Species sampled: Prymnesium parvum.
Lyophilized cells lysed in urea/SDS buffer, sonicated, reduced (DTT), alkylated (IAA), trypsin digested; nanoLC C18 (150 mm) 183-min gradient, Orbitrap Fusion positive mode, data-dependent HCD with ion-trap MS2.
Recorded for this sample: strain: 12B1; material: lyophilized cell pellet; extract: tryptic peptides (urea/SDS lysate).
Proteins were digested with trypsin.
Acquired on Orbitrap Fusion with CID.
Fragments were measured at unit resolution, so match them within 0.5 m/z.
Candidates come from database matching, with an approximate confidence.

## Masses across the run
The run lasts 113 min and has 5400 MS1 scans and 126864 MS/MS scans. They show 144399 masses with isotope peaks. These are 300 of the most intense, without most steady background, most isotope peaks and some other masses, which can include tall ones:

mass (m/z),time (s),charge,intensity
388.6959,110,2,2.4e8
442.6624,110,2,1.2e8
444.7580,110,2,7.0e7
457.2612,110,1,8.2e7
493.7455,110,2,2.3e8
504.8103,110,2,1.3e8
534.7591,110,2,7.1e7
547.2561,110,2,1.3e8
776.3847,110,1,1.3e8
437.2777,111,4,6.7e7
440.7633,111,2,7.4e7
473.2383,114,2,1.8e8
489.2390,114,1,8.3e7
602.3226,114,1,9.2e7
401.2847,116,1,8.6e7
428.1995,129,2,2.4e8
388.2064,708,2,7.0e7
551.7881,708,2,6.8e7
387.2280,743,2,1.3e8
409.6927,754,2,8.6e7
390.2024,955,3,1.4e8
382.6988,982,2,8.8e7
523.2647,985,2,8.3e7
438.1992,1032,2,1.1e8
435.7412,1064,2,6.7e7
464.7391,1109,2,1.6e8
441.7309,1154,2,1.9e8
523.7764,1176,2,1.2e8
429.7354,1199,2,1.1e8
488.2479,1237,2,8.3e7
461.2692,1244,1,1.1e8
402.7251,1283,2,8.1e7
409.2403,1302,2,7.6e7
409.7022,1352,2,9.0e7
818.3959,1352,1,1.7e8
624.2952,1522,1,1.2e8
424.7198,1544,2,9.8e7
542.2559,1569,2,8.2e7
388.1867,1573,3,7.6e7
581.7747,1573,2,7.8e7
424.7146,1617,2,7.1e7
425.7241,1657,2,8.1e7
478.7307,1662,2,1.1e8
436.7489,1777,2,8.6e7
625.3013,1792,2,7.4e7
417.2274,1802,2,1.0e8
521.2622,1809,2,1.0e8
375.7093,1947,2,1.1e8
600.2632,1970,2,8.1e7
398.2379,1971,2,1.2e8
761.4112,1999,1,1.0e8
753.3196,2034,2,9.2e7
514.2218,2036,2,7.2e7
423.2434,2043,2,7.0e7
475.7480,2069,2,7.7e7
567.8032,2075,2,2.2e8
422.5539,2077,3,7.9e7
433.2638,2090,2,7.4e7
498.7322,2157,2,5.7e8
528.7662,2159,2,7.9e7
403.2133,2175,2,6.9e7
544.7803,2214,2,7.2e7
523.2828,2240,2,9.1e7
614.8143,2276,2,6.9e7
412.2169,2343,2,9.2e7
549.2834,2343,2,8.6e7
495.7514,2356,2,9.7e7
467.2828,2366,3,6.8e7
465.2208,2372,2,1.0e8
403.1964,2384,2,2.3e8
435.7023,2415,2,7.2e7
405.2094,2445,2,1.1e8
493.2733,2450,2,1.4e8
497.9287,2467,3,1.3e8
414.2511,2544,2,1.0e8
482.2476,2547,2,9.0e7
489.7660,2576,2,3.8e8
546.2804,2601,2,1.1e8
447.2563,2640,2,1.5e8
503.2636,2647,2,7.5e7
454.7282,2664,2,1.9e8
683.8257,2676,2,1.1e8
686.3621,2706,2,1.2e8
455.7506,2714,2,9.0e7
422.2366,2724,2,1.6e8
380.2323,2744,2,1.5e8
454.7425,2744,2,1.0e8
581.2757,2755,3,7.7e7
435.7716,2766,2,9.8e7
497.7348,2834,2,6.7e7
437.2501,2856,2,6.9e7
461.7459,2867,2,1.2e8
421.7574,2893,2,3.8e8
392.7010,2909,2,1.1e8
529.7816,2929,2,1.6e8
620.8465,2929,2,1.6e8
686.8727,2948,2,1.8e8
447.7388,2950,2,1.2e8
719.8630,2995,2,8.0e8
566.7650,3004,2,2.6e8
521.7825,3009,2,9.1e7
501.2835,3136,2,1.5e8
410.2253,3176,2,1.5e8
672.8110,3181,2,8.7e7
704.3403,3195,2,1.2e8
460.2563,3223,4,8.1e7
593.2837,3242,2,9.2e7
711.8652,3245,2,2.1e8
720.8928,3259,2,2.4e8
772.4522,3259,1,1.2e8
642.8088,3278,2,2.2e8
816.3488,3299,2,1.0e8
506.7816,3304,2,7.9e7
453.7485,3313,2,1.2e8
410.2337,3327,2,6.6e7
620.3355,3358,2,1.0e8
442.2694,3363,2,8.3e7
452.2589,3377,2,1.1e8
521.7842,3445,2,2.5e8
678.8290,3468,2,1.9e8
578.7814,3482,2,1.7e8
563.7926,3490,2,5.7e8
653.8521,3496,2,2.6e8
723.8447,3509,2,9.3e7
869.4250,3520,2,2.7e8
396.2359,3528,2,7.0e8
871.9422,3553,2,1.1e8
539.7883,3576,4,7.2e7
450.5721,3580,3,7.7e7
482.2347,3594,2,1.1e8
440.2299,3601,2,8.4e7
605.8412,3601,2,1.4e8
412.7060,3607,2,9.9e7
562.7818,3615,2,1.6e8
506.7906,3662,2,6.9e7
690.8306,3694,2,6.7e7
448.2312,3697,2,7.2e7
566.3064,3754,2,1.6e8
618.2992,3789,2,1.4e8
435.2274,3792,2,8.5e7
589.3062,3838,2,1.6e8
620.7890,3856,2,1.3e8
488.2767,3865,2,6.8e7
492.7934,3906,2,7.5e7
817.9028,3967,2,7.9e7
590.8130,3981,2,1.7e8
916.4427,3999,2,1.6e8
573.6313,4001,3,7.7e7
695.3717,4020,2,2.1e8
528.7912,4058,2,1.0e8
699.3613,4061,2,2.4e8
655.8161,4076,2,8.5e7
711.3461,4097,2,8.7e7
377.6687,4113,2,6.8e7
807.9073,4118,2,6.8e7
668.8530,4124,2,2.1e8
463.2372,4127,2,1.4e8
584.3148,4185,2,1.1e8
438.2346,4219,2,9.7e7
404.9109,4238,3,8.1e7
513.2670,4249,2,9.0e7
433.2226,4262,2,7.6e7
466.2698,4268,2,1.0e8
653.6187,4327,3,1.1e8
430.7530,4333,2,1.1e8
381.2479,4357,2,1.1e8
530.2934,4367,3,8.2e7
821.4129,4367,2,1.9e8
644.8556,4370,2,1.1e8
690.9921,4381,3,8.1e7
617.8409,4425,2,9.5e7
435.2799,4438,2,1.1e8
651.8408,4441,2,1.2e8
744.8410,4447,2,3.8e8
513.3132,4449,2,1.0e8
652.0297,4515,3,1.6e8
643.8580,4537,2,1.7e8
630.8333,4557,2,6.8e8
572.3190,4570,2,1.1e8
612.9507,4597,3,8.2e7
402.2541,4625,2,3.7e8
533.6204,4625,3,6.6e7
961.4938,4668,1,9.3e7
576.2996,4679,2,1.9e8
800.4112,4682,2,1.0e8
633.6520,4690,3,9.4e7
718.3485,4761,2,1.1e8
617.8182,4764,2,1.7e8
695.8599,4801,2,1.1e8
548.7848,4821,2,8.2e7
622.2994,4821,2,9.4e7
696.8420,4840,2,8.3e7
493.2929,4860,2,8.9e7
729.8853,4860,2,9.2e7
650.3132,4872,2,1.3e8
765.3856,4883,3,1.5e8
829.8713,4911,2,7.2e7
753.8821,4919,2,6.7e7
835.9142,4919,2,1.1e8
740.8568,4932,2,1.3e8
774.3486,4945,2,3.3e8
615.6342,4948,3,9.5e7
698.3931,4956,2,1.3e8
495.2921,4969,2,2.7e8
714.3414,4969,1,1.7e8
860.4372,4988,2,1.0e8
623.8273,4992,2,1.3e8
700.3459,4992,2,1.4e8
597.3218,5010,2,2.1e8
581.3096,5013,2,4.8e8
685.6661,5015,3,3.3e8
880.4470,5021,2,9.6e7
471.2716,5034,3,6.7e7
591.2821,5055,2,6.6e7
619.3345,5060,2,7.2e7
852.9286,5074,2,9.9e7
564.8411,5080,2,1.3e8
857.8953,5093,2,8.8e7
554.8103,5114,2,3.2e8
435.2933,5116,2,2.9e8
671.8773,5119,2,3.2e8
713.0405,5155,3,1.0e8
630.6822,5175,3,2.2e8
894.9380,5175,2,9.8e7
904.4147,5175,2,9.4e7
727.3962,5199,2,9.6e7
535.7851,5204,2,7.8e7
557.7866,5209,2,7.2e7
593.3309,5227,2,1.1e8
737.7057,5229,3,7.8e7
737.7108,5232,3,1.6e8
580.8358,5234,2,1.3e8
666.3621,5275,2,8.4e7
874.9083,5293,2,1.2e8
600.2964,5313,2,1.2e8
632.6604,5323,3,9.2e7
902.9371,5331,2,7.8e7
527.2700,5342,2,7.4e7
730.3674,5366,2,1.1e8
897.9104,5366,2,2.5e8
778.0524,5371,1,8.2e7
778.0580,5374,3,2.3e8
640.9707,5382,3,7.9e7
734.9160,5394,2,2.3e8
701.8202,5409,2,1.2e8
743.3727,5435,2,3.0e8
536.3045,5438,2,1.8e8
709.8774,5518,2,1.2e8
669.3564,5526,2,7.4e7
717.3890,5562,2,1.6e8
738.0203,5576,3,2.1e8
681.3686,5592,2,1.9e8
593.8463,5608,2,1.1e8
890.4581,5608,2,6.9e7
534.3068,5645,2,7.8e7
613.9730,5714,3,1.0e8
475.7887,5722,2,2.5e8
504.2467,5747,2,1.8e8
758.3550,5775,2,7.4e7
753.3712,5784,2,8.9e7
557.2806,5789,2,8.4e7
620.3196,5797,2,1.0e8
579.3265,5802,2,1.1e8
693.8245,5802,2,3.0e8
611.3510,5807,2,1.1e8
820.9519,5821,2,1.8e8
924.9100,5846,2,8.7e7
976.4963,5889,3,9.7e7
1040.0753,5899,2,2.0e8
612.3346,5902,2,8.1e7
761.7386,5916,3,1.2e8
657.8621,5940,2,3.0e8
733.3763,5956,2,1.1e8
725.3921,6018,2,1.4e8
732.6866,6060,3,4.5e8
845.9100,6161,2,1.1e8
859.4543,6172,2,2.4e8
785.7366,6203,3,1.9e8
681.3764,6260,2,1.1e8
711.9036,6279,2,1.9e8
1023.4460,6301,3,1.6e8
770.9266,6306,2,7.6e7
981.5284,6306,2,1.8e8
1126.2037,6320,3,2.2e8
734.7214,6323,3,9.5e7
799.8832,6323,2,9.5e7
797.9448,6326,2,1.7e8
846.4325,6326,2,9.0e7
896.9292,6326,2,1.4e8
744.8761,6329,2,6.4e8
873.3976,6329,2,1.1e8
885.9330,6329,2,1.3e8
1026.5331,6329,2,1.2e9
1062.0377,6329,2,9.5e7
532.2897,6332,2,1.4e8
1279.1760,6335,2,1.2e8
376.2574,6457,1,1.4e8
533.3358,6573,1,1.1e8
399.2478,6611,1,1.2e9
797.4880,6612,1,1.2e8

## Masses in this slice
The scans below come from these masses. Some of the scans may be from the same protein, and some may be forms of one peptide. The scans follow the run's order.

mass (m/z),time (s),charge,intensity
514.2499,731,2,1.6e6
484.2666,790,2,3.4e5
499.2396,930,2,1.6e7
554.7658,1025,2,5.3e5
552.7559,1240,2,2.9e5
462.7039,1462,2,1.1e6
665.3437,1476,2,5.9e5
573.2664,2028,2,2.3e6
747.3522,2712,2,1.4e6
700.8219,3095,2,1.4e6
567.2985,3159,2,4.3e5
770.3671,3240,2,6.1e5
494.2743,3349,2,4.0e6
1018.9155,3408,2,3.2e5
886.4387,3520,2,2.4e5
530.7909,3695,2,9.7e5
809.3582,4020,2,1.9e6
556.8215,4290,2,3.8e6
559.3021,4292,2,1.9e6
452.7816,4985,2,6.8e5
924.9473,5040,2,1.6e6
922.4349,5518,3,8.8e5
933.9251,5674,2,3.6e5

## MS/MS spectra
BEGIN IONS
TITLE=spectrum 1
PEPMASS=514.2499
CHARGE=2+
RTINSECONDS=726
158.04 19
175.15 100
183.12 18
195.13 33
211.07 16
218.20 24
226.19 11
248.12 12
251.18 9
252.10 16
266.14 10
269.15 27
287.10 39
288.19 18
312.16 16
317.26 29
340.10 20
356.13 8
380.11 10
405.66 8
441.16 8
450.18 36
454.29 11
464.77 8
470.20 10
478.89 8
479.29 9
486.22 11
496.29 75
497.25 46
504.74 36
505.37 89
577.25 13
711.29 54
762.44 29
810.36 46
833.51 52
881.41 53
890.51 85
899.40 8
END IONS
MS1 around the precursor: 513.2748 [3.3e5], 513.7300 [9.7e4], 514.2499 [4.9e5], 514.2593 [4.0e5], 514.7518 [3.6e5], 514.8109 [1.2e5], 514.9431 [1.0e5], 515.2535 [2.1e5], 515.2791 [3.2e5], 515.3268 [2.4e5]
Plausible peptides: {"HGANAMEVAK": 0.99}
Protein: cystathionine gamma-lyase (AB1Y20_014400, A0AB34IG40)
Peak labels: p-H2O++ at 505.37, y9 at 890.51, b7 at 711.29, b9 at 881.41, y8 at 833.51, b8 at 810.36, b2 at 195.13, y3 at 317.26, y7 at 762.44, y2 at 218.20, y5 at 577.25, b3-H2O at 248.12, b5++ at 226.19, b3 at 266.14, b4 at 380.11

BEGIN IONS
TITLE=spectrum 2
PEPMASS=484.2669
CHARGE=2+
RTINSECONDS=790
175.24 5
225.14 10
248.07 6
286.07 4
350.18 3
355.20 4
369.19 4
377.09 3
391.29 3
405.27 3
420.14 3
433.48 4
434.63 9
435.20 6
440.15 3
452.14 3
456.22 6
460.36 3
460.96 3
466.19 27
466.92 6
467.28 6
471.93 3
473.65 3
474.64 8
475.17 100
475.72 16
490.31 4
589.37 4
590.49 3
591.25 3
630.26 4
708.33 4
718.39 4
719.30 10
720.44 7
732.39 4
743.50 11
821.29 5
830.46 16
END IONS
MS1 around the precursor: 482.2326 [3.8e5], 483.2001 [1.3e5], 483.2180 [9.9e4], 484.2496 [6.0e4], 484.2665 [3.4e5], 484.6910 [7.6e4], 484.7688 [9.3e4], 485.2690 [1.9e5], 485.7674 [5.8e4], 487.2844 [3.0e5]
Plausible peptides: {"HSLQNQLK": 0.99}
Protein: Protein kinase domain-containing protein (AB1Y20_005258, A0AB34J3R1)
Peak labels: p-H2O++ at 475.17, b4 at 466.19, y7 at 830.46, y6 at 743.50, b2 at 225.14, b7 at 821.29, b6 at 708.33, y5 at 630.26

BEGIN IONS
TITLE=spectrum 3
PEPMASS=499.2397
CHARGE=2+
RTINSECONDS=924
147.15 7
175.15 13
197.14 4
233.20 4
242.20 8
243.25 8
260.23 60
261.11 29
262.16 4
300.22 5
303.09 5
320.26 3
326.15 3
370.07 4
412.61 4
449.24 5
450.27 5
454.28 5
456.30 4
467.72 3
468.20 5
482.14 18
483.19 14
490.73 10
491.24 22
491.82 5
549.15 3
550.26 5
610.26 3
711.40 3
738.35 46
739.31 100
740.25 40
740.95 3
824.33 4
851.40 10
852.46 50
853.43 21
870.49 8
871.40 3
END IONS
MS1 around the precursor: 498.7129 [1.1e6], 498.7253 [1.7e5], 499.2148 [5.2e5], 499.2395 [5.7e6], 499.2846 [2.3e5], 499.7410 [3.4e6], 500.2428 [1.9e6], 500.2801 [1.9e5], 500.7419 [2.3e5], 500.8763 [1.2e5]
Plausible peptides: no reliable match

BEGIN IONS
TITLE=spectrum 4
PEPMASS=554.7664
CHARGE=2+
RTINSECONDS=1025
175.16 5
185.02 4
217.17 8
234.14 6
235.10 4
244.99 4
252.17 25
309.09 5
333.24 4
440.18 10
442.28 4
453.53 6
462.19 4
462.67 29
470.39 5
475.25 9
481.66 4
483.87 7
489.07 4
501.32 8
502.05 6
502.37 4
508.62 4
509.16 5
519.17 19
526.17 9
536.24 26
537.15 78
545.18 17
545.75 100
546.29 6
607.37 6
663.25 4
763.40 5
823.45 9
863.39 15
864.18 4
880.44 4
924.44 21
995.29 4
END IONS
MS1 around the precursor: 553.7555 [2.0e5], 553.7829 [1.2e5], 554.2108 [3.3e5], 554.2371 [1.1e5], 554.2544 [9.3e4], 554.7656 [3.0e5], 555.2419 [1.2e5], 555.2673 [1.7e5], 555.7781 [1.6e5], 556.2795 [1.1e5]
Plausible peptides: {"IATC[Carbamidomethyl]SNEVSK": 0.99}
Protein: Glutathione transferase (AB1Y20_018686, A0AB34JPG6)
Peak labels: p-H2O++ at 545.75, y8++ at 462.67, y8 at 924.44, y7 at 823.45, y2-NH3 at 217.17, y2 at 234.14, y3 at 333.24, b2 at 185.02, y6 at 663.25, y4 at 462.19

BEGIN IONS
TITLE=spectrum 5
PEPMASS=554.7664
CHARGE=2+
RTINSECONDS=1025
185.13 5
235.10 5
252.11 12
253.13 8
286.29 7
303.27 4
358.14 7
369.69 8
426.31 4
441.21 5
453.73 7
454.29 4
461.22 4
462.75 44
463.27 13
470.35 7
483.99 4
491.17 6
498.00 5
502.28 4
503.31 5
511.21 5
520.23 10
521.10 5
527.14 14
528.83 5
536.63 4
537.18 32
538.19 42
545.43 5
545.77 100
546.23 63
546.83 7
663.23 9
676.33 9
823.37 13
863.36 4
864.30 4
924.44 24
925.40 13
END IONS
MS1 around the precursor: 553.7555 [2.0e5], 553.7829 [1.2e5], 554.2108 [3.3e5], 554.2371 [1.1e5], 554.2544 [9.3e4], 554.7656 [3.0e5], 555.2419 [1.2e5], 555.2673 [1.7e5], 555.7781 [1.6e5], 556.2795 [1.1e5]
The same precursor as scan 4 and at about the same time. The peaks in common include scan 4's b2, y6, y7, y8 and y8++.
Plausible peptides: {"IATC[Carbamidomethyl]SNEVSK": 0.98}
Protein: Glutathione transferase (AB1Y20_018686, A0AB34JPG6)
Peak labels: p-H2O++ at 545.77, y8++ at 462.75, y8 at 924.44, y7 at 823.37, y8 M+1 at 925.40, y6 at 663.23, b3 at 286.29, b2 at 185.13

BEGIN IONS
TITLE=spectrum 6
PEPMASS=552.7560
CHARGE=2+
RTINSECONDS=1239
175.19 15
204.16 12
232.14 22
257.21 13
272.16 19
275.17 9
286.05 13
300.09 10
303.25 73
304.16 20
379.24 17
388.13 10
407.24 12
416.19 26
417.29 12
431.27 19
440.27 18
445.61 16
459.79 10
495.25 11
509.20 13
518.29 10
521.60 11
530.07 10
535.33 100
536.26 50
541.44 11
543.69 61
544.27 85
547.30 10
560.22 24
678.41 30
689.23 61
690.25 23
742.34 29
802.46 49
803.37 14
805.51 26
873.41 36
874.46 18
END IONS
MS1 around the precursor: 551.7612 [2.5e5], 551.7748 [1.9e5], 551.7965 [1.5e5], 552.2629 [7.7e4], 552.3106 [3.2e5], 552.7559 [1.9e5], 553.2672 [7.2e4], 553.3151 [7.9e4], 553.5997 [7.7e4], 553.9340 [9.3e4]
Plausible peptides: {"C[Carbamidomethyl]AALEEQQR": 0.99}
Protein: GYF domain-containing protein (AB1Y20_016682, A0AB34IDI7)
Peak labels: y2 or b3 at 303.25, p-H2O++ at 543.69, y5 at 689.23, y6 at 802.46, y7 at 873.41, b4 at 416.19, y4 at 560.22, y5 M+1 at 690.25, b2 at 232.14, y3 at 431.27, y7 M+1 at 874.46, y1 at 175.19, y6 M+1 at 803.37, a2 at 204.16, a3 at 275.17

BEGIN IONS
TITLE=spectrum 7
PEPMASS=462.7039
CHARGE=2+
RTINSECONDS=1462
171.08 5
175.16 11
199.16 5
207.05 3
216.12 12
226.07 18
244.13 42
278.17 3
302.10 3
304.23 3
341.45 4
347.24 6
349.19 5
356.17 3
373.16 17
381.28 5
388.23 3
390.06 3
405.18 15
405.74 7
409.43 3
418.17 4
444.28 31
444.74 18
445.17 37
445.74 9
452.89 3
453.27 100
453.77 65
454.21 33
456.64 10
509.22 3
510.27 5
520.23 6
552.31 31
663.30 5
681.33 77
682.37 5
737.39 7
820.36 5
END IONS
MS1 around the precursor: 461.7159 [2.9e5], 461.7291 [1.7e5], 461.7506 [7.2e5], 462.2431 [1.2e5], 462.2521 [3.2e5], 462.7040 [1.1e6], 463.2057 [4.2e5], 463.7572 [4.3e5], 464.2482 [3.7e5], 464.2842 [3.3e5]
Plausible peptides: {"NEEFTER": 0.99}
Protein: GYF domain-containing protein (AB1Y20_016682, A0AB34IDI7)
Peak labels: p-H2O++ at 453.27, y5 at 681.33, b2 at 244.13, y4 at 552.31, b2-H2O at 226.07, b3 at 373.16, y3 at 405.18, a2 at 216.12, y1 at 175.16, y6++ at 405.74, b4 at 520.23, y5 M+1 at 682.37, y5-H2O at 663.30, y2 at 304.23, b3-NH3 at 356.17, y3-NH3 at 388.23

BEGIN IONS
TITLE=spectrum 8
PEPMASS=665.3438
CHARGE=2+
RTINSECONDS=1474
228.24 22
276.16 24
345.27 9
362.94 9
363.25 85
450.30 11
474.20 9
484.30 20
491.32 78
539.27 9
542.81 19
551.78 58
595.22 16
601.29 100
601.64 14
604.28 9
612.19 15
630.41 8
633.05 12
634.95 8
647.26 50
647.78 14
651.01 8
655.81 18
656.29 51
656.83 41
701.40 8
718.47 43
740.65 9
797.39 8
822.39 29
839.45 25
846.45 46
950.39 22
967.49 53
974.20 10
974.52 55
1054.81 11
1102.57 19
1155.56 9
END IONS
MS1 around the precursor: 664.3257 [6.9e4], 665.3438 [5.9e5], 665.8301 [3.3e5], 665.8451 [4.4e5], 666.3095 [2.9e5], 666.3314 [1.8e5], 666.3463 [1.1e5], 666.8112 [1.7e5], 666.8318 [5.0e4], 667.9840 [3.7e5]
Plausible peptides: {"GAVQQQNLQSTR": 0.99}
Protein: Dynein heavy chain tail domain-containing protein (AB1Y20_007881, A0AB34IV71)
Peak labels: y10++ at 601.29, y3 at 363.25, y4 at 491.32, y9++ at 551.78, y8 at 974.52, b9 at 967.49, p-H2O++ at 656.29, y7 at 846.45, y6 at 718.47, b8-NH3 at 822.39, b8 at 839.45, y2 at 276.16, b9-NH3 at 950.39, b3 at 228.24, b5 at 484.30, y9-H2O++ at 542.81, y9 at 1102.57, b6-NH3 at 595.22, b6 at 612.19, y5 at 604.28, b11 at 1155.56, y3-H2O at 345.27, y4-NH3 at 474.20, y6-NH3 at 701.40

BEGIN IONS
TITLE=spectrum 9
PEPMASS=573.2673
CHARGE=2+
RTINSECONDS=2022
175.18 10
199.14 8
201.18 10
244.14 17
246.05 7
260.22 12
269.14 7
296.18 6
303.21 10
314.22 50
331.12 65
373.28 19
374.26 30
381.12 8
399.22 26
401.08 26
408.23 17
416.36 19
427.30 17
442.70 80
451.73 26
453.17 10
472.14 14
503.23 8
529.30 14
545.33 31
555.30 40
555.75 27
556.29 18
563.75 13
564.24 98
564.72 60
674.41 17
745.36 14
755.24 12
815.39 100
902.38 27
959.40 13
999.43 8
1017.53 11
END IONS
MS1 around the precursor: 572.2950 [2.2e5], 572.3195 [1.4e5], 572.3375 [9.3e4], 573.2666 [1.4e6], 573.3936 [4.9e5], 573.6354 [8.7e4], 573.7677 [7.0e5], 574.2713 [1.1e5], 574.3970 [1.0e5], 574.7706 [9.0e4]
Plausible peptides: {"WGSPTNEGAAR": 0.99}
Protein: cystathionine gamma-lyase (AB1Y20_014400, A0AB34IG40)
Peak labels: y8 at 815.39, p-H2O++ at 564.24, y9-H2O++ at 442.70, b3 at 331.12, y4 at 374.26, y9 at 902.38, y9++ at 451.73, y8-H2O++ at 399.22, b2 at 244.14, y8++ at 408.23, b5 at 529.30, y10 at 959.40, b7-NH3 at 755.24, a3 at 303.21, y1 at 175.18, y5 at 503.23, y2 at 246.05

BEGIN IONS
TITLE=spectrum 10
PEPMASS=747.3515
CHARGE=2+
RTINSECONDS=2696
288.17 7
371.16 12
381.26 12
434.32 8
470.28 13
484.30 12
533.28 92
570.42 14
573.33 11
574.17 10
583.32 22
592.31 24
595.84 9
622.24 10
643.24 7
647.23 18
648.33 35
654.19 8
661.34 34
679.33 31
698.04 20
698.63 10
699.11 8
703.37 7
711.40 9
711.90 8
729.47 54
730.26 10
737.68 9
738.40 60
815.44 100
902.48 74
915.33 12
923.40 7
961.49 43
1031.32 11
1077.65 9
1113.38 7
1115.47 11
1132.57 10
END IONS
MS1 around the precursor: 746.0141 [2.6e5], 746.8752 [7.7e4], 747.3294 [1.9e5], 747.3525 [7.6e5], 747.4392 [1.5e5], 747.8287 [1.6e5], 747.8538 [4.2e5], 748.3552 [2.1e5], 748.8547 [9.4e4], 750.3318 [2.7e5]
Plausible peptides: {"VVYTESPANPTC[Carbamidomethyl]R": 0.99}
Protein: cystathionine gamma-lyase (AB1Y20_014400, A0AB34IG40)
Peak labels: y7 at 815.44, y4 at 533.28, y8 at 902.48, p-H2O++ at 738.40, b9 at 961.49, y11++ at 648.33, b6-H2O at 661.34, b6 at 679.33, b5 at 592.31, y12++ at 698.04, y5 at 647.23, y10-NH3 at 1115.47, y10 at 1132.57

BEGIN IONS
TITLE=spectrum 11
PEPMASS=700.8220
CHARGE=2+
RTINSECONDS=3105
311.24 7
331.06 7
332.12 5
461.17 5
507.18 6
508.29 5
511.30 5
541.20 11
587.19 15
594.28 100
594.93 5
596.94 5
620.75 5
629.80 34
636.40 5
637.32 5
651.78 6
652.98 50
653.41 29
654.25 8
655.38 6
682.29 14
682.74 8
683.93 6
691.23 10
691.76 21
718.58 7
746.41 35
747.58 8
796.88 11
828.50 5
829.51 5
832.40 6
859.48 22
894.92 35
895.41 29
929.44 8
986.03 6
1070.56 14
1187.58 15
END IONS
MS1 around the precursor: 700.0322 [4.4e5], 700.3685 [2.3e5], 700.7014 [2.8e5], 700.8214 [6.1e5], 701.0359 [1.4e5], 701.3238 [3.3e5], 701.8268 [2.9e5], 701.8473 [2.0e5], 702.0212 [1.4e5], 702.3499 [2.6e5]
Plausible peptides: {"AAAPEENWAEAGGK": 0.99}
Protein: GYF domain-containing protein (AB1Y20_016682, A0AB34IDI7)
Peak labels: y11++ at 594.28, y12++ at 629.80, p-H2O++ at 691.76, y11 at 1187.58, a6 at 541.20, y7 at 718.58, b4 at 311.24, y8 at 832.40, y5 at 461.17

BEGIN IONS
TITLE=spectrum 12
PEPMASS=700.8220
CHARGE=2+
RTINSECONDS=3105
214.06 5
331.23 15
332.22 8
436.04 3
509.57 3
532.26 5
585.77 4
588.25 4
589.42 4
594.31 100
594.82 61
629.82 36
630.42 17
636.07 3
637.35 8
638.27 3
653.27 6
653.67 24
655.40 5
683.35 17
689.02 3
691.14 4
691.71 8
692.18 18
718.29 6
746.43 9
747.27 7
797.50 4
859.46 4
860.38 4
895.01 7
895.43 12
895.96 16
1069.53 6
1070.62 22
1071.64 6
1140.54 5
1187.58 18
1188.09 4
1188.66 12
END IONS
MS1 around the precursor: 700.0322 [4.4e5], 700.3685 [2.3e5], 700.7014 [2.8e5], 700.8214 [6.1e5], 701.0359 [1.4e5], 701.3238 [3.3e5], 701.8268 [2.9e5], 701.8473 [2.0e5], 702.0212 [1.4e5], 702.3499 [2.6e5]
The same precursor as scan 11 and at about the same time. Shared peaks include that scan's y7, y11, y11++ and y12++.
Plausible peptides: {"AAAPEENWAEAGGK": 0.90}
Protein: GYF domain-containing protein (AB1Y20_016682, A0AB34IDI7)
Peak labels: y11++ at 594.31, y12++ at 629.82, y11 at 1187.58, p-H2O++ at 692.18, b7 at 683.35, y4 at 332.22, y7 at 718.29, b10 at 1069.53, a7 at 655.40, b3 at 214.06, b11 at 1140.54, y6 at 532.26

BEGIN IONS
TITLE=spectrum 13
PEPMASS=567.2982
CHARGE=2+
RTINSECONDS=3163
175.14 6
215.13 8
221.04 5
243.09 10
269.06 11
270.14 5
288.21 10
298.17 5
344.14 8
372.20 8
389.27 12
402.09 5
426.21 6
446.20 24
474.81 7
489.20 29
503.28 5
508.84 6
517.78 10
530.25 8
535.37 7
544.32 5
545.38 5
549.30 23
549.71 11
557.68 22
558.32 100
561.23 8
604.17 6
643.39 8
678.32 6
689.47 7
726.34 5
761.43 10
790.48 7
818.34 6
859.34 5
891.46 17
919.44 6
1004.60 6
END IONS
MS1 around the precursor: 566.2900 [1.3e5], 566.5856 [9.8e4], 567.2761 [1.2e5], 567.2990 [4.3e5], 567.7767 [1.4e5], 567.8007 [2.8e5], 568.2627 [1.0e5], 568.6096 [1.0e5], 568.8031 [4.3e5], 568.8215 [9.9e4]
Plausible peptides: {"LETM[Oxidation]LNQIR": 0.99}
Protein: Serine/threonine-protein phosphatase (AB1Y20_007854, A0AB34IUW8)
Peak labels: p-H2O++ at 558.32, y7++ at 446.20, y7 at 891.46, y2 at 288.21, b2 at 243.09, a2 at 215.13, b3 at 344.14, y4 at 530.25, y5 at 643.39, y6 at 790.48, y1 at 175.14, b5 at 604.17, a7 at 818.34

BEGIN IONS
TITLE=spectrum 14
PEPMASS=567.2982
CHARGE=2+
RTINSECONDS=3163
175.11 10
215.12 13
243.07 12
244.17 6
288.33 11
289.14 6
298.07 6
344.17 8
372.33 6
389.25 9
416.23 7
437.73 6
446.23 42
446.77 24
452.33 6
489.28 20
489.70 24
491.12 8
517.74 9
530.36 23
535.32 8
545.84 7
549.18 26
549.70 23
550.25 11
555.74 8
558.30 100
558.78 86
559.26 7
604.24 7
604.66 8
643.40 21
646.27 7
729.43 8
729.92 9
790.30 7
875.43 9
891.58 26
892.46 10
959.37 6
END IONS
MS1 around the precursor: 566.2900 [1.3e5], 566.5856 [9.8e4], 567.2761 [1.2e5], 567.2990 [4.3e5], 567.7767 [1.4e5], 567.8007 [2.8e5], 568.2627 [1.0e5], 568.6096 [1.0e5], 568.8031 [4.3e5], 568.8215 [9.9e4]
The same precursor as scan 13 and at about the same time. The peaks in common include scan 13's b5, y1, y2, y4, y5, y6, y7 and y7++.
Plausible peptides: {"LETM[Oxidation]LNQIR": 0.99}
Protein: Serine/threonine-protein phosphatase (AB1Y20_007854, A0AB34IUW8)
Peak labels: p-H2O++ at 558.30, y7++ at 446.23, y7 at 891.58, y4 at 530.36, y5 at 643.40, a2 at 215.12, b2 at 243.07, y2 at 288.33, y1 at 175.11, y7 M+1 at 892.46, b3 at 344.17, b4 at 491.12, b5 at 604.24, y3 at 416.23, y6 at 790.30, b8 at 959.37

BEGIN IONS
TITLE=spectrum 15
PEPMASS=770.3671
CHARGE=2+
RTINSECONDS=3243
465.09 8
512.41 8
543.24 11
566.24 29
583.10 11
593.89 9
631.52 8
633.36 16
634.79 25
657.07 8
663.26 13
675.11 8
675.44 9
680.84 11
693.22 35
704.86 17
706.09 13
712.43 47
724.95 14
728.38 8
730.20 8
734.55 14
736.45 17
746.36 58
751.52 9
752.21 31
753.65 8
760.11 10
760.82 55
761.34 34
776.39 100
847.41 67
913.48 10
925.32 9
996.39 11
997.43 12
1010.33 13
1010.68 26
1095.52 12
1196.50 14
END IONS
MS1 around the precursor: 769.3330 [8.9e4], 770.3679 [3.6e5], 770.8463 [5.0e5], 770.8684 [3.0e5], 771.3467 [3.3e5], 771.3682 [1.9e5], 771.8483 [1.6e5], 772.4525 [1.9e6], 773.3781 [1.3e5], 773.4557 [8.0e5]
Plausible peptides: {"ITEGEYAPITM[Oxidation]NGK": 0.99}
Protein: Beta-ketoacyl-[acyl-carrier-protein] synthase III (AB1Y20_017635, A0AB34JN96)
Peak labels: y7 at 776.39, y8 at 847.41, b7-H2O at 746.36, b6 at 693.22, p-H2O++ at 761.34, y5 at 566.24, y11 at 1196.50, y9 at 1010.33, y12++ at 663.26, y4 at 465.09

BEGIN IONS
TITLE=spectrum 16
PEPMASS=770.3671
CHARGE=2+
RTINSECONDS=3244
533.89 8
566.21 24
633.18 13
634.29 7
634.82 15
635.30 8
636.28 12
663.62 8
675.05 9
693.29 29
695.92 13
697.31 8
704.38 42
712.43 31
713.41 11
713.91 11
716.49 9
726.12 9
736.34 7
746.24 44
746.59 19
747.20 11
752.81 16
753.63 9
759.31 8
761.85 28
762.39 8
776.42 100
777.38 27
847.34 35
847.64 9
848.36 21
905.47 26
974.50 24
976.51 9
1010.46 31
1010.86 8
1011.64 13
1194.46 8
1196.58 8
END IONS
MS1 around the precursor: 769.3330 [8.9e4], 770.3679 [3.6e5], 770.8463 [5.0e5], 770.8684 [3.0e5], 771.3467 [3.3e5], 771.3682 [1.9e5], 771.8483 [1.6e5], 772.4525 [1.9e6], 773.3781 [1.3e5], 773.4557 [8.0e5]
The same precursor as scan 15 and at about the same time. The peaks in common include that scan's b6, y5, y7, y8, y9, y11 and y12++.
Plausible peptides: {"ITEGEYAPITM[Oxidation]NGK": 0.99}
Protein: Beta-ketoacyl-[acyl-carrier-protein] synthase III (AB1Y20_017635, A0AB34JN96)
Peak labels: y7 at 776.42, b7-H2O at 746.24, y8 at 847.34, y9 at 1010.46, b6 at 693.29, y7 M+1 at 777.38, b9 at 974.50, y5 at 566.21, y13++ at 713.91, y11 at 1196.58, y12++ at 663.62, y7-NH3 at 759.31, a11 at 1194.46, a7 at 736.34

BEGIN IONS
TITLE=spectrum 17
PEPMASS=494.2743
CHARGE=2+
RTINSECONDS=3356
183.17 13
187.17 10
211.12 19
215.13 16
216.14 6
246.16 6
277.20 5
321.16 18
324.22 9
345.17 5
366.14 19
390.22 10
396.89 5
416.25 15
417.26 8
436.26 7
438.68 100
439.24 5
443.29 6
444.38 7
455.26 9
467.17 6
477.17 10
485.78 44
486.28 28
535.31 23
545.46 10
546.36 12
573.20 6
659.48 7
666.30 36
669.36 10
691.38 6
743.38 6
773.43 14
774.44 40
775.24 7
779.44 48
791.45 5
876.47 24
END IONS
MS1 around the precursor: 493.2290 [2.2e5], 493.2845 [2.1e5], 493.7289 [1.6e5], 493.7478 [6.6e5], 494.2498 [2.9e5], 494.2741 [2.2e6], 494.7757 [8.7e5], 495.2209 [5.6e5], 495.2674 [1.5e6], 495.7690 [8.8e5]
Plausible peptides: {"LTDLEAVAR": 0.99}
Protein: cystathionine gamma-lyase (AB1Y20_014400, A0AB34IG40)
Peak labels: b2 at 215.13, y4 at 416.25, y7 at 773.43, y5 at 545.46, a2 at 187.17, y2 at 246.16, b4 at 443.29, y3 at 345.17

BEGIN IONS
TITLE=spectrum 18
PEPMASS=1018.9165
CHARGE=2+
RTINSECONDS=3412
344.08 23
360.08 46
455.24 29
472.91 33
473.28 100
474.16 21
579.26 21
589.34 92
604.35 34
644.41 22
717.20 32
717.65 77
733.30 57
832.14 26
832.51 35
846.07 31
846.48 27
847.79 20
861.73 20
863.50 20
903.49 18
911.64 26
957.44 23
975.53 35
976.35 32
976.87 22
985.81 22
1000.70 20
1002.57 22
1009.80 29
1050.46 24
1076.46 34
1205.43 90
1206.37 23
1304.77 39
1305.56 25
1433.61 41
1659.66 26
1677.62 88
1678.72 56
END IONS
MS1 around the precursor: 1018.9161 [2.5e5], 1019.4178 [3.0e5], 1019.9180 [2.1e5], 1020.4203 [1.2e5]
Plausible peptides: {"[Acetyl]-GDEEMEVETEEKGGDGQR": 0.99}
Protein: RING-type domain-containing protein (AB1Y20_020791, A0AB34JW93)
Peak labels: b4 at 473.28, y6 at 589.34, y11 at 1205.43, b15 at 1677.62, b6 at 733.30, b15 M+1 at 1678.72, y3 at 360.08, y13 at 1433.61, y12 at 1304.77, y9 at 975.53, b7 at 832.51, b5 at 604.35, y10 at 1076.46, y7 at 717.20, p-H2O++ at 1009.80, b4-H2O at 455.24, y8 at 846.48, b15-H2O at 1659.66, y11 M+1 at 1206.37, b3 at 344.08, y9-H2O at 957.44, b4 M+1 at 474.16, y15++ at 847.79

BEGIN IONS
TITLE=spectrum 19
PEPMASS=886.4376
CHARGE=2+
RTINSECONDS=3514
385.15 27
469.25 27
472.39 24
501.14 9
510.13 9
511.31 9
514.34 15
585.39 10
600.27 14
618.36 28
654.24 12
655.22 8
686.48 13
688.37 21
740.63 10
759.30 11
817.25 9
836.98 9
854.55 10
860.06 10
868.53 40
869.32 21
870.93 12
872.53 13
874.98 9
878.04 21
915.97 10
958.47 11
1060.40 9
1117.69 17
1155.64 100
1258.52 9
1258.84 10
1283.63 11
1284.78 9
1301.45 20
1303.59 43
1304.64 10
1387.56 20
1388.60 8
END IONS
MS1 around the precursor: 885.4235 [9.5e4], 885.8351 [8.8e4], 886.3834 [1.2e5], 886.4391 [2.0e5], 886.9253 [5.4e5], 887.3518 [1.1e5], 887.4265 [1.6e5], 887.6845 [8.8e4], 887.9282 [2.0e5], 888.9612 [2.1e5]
Plausible peptides: {"AGQLVGEGSSEATAEPIR": 0.90}
Protein: peptidylprolyl isomerase (AB1Y20_003220, A0AB34JDF8)
Peak labels: y13 at 1303.59, b10-H2O or y8-H2O at 868.53, b5 at 469.25, y3 at 385.15, b15 at 1387.56, y11 at 1117.69, y4 at 514.34, y6 at 686.48, b14 at 1258.84, y13 M+1 at 1304.64, y5 at 585.39, y10 at 1060.40, b15 M+1 at 1388.60

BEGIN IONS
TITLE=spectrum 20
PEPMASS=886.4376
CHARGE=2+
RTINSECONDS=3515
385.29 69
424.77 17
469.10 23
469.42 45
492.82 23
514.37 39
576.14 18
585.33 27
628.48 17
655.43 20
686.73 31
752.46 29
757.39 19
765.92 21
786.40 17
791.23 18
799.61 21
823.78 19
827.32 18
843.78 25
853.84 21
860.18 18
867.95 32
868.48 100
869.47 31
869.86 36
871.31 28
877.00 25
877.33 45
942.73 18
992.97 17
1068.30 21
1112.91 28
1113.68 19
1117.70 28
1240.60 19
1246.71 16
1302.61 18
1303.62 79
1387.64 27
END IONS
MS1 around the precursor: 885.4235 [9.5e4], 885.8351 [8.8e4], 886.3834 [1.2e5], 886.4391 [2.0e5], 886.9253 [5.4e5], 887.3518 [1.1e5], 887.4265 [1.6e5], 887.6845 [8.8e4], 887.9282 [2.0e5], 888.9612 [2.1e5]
Same precursor as scan 19 and at about the same time. Shared peaks include that scan's b5, b15, y3, y4, y5, y6, y11 and y13.
Plausible peptides: {"AGQLVGEGSSEATAEPIR": 0.99}
Protein: peptidylprolyl isomerase (AB1Y20_003220, A0AB34JDF8)
Peak labels: b10-H2O or y8-H2O at 868.48, y13 at 1303.62, y3 at 385.29, p-H2O++ at 877.33, b5 at 469.42, y4 at 514.37, y6 at 686.73, y11 at 1117.70, b15 at 1387.64, y5 at 585.33, b9 at 799.61, b7 at 655.43, b14-H2O at 1240.60, y7 at 757.39, y12 at 1246.71

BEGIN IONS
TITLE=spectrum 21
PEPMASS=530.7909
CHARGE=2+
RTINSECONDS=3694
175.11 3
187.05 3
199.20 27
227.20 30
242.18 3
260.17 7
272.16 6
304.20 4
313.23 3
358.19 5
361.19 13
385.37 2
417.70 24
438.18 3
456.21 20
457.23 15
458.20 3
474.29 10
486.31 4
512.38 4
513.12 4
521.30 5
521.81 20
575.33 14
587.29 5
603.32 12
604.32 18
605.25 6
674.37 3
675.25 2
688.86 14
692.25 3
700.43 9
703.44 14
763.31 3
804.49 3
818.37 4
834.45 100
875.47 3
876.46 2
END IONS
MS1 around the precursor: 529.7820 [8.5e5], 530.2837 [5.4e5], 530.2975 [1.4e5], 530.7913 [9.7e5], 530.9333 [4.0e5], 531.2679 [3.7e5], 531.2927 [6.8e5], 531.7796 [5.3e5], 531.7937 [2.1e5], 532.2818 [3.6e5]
Plausible peptides: {"LIMQTIGER": 0.99}
Protein: Serine/threonine-protein phosphatase (AB1Y20_007854, A0AB34IUW8)
Peak labels: y7 at 834.45, b2 at 227.20, a2 at 199.20, y7++ at 417.70, p-H2O++ at 521.81, y4-H2O at 456.21, y6 at 703.44, y5 at 575.33, y3 at 361.19, y4 at 474.29, b6 at 700.43, b3 at 358.19, b5 at 587.29, b4 at 486.31, y2 at 304.20, y1 at 175.11

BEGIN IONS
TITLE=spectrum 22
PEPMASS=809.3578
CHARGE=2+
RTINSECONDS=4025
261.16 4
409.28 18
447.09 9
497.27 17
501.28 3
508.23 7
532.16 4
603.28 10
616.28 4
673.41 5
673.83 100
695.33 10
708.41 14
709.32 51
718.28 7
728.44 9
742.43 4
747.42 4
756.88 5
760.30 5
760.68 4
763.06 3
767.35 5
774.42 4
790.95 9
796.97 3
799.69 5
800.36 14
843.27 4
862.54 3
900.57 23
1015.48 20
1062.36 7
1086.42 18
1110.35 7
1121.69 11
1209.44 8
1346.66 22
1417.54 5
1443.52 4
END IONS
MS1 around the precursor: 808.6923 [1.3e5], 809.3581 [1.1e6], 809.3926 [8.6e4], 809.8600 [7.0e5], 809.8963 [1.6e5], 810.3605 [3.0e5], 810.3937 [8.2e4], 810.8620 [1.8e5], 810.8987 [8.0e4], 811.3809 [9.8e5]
Plausible peptides: {"AEAPYADGDGYVYAR": 0.99}
Protein: cystathionine gamma-lyase (AB1Y20_014400, A0AB34IG40)
Peak labels: y12++ at 673.83, y13++ at 709.32, y8 at 900.57, y12 at 1346.66, y9 at 1015.48, y3 at 409.28, y10 at 1086.42, p-H2O++ at 800.36, b6 at 603.28, y6 at 728.44, b12 at 1209.44, b7 at 718.28, b11 at 1110.35, y13 at 1417.54, b14 at 1443.52, b5 at 532.16, a8 at 747.42, y11-H2O++ at 616.28, y7 at 843.27

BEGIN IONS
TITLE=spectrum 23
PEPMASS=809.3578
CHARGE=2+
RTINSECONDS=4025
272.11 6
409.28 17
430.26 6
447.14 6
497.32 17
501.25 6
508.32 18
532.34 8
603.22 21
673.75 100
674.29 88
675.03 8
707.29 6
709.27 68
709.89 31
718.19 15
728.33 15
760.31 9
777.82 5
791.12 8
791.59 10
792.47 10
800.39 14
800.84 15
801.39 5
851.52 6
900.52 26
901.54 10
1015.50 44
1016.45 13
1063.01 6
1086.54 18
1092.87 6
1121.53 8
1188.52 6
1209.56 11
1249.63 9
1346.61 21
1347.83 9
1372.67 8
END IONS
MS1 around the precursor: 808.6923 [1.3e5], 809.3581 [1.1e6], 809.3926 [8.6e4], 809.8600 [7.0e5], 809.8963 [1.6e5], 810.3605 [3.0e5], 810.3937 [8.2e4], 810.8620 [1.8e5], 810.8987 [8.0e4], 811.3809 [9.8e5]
The same precursor as scan 22 and at about the same time. Recurring here: that scan's y3, y6, y8, y9, y10, y12, y12++ and y13++.
Plausible peptides: {"AEAPYADGDGYVYAR": 0.99}
Protein: cystathionine gamma-lyase (AB1Y20_014400, A0AB34IG40)
Peak labels: y12++ at 673.75, y13++ at 709.27, y9 at 1015.50, y8 at 900.52, y12 at 1346.61, b6 at 603.22, y10 at 1086.54, y4 at 508.32, y3 at 409.28, y6 at 728.33, p-H2O++ at 800.39, y9 M+1 at 1016.45, b12 at 1209.56, y8 M+1 at 901.54, y11 at 1249.63, b5 at 532.34, b13 at 1372.67, b3 at 272.11

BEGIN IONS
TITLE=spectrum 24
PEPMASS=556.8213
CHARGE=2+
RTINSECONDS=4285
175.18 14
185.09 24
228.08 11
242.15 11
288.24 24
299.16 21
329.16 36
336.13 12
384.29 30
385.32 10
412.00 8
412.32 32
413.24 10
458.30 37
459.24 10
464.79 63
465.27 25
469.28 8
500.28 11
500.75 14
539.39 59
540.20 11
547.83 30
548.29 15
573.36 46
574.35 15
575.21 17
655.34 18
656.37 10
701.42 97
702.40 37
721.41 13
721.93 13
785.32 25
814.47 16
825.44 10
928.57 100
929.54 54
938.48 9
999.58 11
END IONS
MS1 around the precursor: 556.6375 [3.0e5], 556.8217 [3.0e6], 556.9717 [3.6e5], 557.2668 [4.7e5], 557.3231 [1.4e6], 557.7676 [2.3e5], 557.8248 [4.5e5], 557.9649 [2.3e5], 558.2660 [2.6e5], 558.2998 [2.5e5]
Plausible peptides: {"LAGGLQDGLIR": 0.99}
Protein: cystathionine gamma-lyase (AB1Y20_014400, A0AB34IG40)
Peak labels: y9 at 928.57, y6 at 701.42, y9++ at 464.79, y9 M+1 at 929.54, y5 at 573.36, y6 M+1 at 702.40, y4 at 458.30, b5 at 412.32, y3-NH3 or a5 at 384.29, p-H2O++ at 547.83, y2 at 288.24, b2 at 185.09, b4 at 299.16, b7 at 655.34, y7 at 814.47, y5 M+1 at 574.35, y1 at 175.18, y10++ at 500.28, y10 at 999.58, b3 at 242.15, y4 M+1 at 459.24, b5 M+1 at 413.24, b9 at 825.44, b7 M+1 at 656.37, b10 at 938.48

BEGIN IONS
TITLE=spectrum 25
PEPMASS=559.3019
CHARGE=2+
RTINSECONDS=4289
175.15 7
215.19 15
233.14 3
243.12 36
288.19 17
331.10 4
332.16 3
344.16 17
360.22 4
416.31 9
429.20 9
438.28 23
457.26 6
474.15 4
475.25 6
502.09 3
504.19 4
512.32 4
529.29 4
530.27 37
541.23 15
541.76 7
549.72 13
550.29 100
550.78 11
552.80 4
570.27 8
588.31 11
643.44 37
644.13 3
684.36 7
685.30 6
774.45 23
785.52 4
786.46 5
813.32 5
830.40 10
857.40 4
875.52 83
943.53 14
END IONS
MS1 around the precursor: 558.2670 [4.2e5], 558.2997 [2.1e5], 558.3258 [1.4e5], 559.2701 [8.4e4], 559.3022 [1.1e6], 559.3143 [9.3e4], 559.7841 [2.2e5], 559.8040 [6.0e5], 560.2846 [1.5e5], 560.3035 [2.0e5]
Compared with scan 13, the neutral mass is about 15.99 Da lighter. Recurring here: that scan's b2, b3, y1, y2, y4 and y5. Moved by the same mass, divided by the ion's charge: scan 13's b5 to 588.31, y6 to 774.45, y7 to 875.52, y7++ to 438.28.
Plausible peptides: {"LETMLNQIR": 0.99}
Protein: Serine/threonine-protein phosphatase (AB1Y20_007854, A0AB34IUW8)
Peak labels: p-H2O++ at 550.29, y7 at 875.52, y4 at 530.27, y5 at 643.44, b2 at 243.12, y7++ at 438.28, y6 at 774.45, b3 at 344.16, y2 at 288.19, a2 at 215.19, b8 at 943.53, b5 at 588.31, b7 at 830.40, y3 at 416.31, y7-H2O++ at 429.20, b5-H2O at 570.27, y1 at 175.15, b6-H2O at 684.36, b4-H2O at 457.26, b4 at 475.25, b7-NH3 at 813.32, y7-H2O at 857.40, y4-H2O at 512.32

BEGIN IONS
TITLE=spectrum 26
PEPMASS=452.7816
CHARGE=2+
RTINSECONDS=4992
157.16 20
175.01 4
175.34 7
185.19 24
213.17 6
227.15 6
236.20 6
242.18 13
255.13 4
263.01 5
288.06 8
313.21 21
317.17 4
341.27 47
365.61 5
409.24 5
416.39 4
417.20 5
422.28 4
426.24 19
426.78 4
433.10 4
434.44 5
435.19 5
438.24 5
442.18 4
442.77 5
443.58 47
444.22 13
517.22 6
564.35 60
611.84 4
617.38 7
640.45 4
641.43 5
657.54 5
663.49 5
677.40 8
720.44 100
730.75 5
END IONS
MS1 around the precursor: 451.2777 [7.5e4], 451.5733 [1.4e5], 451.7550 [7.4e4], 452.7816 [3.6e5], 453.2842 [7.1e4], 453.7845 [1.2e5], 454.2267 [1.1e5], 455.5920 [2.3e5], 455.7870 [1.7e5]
Plausible peptides: {"ALGVLYLR": 0.99}
Protein: Pre-mRNA-splicing factor 38 (AB1Y20_015713, A0AB34K295)
Peak labels: y6 at 720.44, y4 at 564.35, p-H2O++ at 443.58, b4 at 341.27, b2 at 185.19, a4 at 313.21, a2 or y1-H2O at 157.16, a5 at 426.24, b3 at 242.18, b6 at 617.38, y5 at 663.49, y1 at 175.01

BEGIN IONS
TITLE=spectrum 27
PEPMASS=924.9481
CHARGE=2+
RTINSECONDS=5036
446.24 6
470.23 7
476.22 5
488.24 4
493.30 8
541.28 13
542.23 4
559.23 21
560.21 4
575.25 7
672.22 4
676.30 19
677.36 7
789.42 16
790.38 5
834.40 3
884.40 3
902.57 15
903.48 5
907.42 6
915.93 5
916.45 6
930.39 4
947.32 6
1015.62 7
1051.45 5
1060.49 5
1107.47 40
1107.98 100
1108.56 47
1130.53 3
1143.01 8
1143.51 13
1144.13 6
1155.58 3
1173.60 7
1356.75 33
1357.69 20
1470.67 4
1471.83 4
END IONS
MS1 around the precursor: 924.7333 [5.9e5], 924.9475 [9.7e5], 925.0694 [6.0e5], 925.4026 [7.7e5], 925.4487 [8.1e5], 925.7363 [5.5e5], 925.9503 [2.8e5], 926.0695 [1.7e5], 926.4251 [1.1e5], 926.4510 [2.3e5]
Plausible peptides: {"YGSANPEDILLTENQGK": 0.99}
Protein: Serine/threonine-protein phosphatase (AB1Y20_007854, A0AB34IUW8)
Peak labels: y12 at 1356.75, y12 M+1 at 1357.69, y6 at 676.30, y7 at 789.42, y8 at 902.57, b5 at 493.30, b11 at 1173.60, y9 at 1015.62, y6 M+1 at 677.36, y5 at 575.25, y4 at 446.24, b9 at 947.32, y8 M+1 at 903.48, b5-NH3 at 476.22, b10 at 1060.49, p-H2O++ at 915.93, y7 M+1 at 790.38, y13 at 1470.67, b9-NH3 at 930.39, y13 M+1 at 1471.83, b8 at 834.40, y10 at 1130.53, y8-H2O at 884.40, b11-H2O at 1155.58

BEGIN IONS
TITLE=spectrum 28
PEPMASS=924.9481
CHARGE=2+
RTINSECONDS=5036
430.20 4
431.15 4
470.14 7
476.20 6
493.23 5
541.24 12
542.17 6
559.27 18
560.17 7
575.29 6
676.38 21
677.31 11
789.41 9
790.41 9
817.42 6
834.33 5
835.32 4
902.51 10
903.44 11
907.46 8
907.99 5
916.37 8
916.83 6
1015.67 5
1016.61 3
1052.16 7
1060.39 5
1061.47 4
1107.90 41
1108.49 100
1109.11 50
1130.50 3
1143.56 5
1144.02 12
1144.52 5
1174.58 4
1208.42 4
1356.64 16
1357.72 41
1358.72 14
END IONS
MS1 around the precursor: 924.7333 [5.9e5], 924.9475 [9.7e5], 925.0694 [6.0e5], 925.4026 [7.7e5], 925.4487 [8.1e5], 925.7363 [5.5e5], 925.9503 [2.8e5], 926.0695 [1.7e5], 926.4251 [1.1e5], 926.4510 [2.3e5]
The same precursor as scan 27 and at about the same time. The peaks in common include scan 27's b10, y5, y6, y7, y8, y9, y10 and y12.
Plausible peptides: {"YGSANPEDILLTENQGK": 0.90}
Protein: Serine/threonine-protein phosphatase (AB1Y20_007854, A0AB34IUW8)
Peak labels: y6 at 676.38, y12 at 1356.64, y6 M+1 at 677.31, y8 at 902.51, y7 at 789.41, y5 at 575.29, b5-NH3 at 476.20, b8-NH3 at 817.42, y9 at 1015.67, b5 at 493.23, b8 at 834.33, b10 at 1060.39, b10 M+1 at 1061.47, y9 M+1 at 1016.61, y10 at 1130.50

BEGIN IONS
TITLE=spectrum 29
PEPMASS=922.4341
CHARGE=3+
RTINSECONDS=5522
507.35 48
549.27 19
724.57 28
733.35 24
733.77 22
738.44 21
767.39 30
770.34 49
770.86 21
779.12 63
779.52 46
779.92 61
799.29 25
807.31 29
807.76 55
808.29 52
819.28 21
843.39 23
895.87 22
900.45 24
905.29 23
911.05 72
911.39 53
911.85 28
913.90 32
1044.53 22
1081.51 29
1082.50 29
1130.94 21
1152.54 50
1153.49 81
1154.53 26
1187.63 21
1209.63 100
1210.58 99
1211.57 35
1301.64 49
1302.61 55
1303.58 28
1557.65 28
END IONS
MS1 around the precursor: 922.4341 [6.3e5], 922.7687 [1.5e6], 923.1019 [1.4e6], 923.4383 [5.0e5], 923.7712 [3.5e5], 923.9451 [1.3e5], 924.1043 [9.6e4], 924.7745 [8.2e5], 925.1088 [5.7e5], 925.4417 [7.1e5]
Plausible peptides: unknown

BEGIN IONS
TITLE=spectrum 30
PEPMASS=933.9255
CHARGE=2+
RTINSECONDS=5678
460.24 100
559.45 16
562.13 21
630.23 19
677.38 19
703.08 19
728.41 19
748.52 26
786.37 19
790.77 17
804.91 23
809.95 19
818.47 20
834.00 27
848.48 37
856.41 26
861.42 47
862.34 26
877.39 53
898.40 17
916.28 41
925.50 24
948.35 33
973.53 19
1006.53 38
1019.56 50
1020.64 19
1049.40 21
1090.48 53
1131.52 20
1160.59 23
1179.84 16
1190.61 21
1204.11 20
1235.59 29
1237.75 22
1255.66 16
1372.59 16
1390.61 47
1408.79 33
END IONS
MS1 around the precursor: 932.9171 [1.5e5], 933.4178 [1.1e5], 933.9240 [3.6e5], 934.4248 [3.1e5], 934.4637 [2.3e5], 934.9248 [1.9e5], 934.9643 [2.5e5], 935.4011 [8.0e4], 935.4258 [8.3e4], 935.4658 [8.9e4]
Plausible peptides: {"AELMNAFAAAEADGVDGSK": 0.99}
Protein: Serine/threonine-protein phosphatase (AB1Y20_007854, A0AB34IUW8)
Peak labels: y9 at 877.39, y12 at 1090.48, y11 at 1019.56, b8 at 848.48, y10 at 948.35, y17++ at 834.00, y8 at 748.52, y13 at 1237.75, y6 at 562.13, b12 at 1190.61, y15-H2O++ at 703.08, b6 at 630.23, b10-NH3 at 973.53, y11 M+1 at 1020.64, y7 at 677.38, y18++ at 898.40, b5 at 559.45

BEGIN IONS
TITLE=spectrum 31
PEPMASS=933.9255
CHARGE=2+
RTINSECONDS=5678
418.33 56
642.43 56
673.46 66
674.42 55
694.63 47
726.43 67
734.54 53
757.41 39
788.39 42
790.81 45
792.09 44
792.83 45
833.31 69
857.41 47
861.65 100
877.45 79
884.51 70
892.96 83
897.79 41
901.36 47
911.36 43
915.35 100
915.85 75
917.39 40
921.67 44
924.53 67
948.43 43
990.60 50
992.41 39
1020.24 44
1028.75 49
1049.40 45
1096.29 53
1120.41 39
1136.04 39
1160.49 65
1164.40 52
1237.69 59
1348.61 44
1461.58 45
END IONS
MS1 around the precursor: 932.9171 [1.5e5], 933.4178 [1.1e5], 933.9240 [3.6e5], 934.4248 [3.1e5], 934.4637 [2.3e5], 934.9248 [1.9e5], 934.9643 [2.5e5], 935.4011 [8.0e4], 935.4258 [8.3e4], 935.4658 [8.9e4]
Same precursor as scan 30 and at about the same time. The peaks in common include scan 30's y9, y10 and y13.
Plausible peptides: {"AELMNAFAAAEADGVDGSK": 0.60}
Protein: Serine/threonine-protein phosphatase (AB1Y20_007854, A0AB34IUW8), if the peptide is right
Peak labels: y9 at 877.45, y13 at 1237.69, b10 at 990.60, b15 at 1461.58, y10 at 948.43

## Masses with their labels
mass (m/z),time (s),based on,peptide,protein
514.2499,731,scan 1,HGANAMEVAK,cystathionine gamma-lyase (A0AB34IG40)
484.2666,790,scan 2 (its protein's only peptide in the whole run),HSLQNQLK,Protein kinase domain-containing protein (A0AB34J3R1) (rests on one peptide)
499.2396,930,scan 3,unknown,-
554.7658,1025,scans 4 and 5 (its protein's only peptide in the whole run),IATC[Carbamidomethyl]SNEVSK,Glutathione transferase (A0AB34JPG6) (rests on one peptide)
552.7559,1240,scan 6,C[Carbamidomethyl]AALEEQQR,GYF domain-containing protein (A0AB34IDI7)
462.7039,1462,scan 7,NEEFTER,GYF domain-containing protein (A0AB34IDI7)
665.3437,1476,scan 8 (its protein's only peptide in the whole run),GAVQQQNLQSTR,Dynein heavy chain tail domain-containing protein (A0AB34IV71) (rests on one peptide)
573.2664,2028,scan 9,WGSPTNEGAAR,cystathionine gamma-lyase (A0AB34IG40)
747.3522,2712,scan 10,VVYTESPANPTC[Carbamidomethyl]R,cystathionine gamma-lyase (A0AB34IG40)
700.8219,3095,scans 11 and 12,AAAPEENWAEAGGK,GYF domain-containing protein (A0AB34IDI7)
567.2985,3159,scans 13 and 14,LETM[Oxidation]LNQIR,Serine/threonine-protein phosphatase (A0AB34IUW8)
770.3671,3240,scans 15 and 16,ITEGEYAPITM[Oxidation]NGK,Beta-ketoacyl-[acyl-carrier-protein] synthase III (A0AB34JN96)
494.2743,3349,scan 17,LTDLEAVAR,cystathionine gamma-lyase (A0AB34IG40)
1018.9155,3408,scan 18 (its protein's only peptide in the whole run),[Acetyl]-GDEEMEVETEEKGGDGQR,RING-type domain-containing protein (A0AB34JW93) (rests on one peptide)
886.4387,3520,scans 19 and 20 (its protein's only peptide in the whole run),AGQLVGEGSSEATAEPIR,peptidylprolyl isomerase (A0AB34JDF8) (rests on one peptide)
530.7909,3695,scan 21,LIMQTIGER,Serine/threonine-protein phosphatase (A0AB34IUW8)
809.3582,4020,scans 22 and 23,AEAPYADGDGYVYAR,cystathionine gamma-lyase (A0AB34IG40)
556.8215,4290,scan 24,LAGGLQDGLIR,cystathionine gamma-lyase (A0AB34IG40)
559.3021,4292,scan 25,LETMLNQIR,Serine/threonine-protein phosphatase (A0AB34IUW8)
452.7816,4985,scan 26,ALGVLYLR,Pre-mRNA-splicing factor 38 (A0AB34K295)
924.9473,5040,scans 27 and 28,YGSANPEDILLTENQGK,Serine/threonine-protein phosphatase (A0AB34IUW8)
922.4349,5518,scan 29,unknown,-
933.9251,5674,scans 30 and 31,AELMNAFAAAEADGVDGSK,Serine/threonine-protein phosphatase (A0AB34IUW8)

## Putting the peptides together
- Scans 1, 9, 10, 17, 22, 23 and 24: 6 peptides of cystathionine gamma-lyase (AB1Y20_014400, A0AB34IG40). These scans cover residues 127-152, 238-259, 360-369 and 472-482 of its 507 residues.
- Scans 6, 7, 11 and 12: 3 peptides of GYF domain-containing protein (AB1Y20_016682, A0AB34IDI7). These scans cover residues 18-24, 421-429 and 768-781 of its 818 residues.
- Scans 13, 14, 21, 25, 27, 28 and 30: 4 peptides of Serine/threonine-protein phosphatase (AB1Y20_007854, A0AB34IUW8). These scans cover residues 16-32, 614-632, 698-706 and 797-805 of its 1007 residues. Scan 31 may belong here too.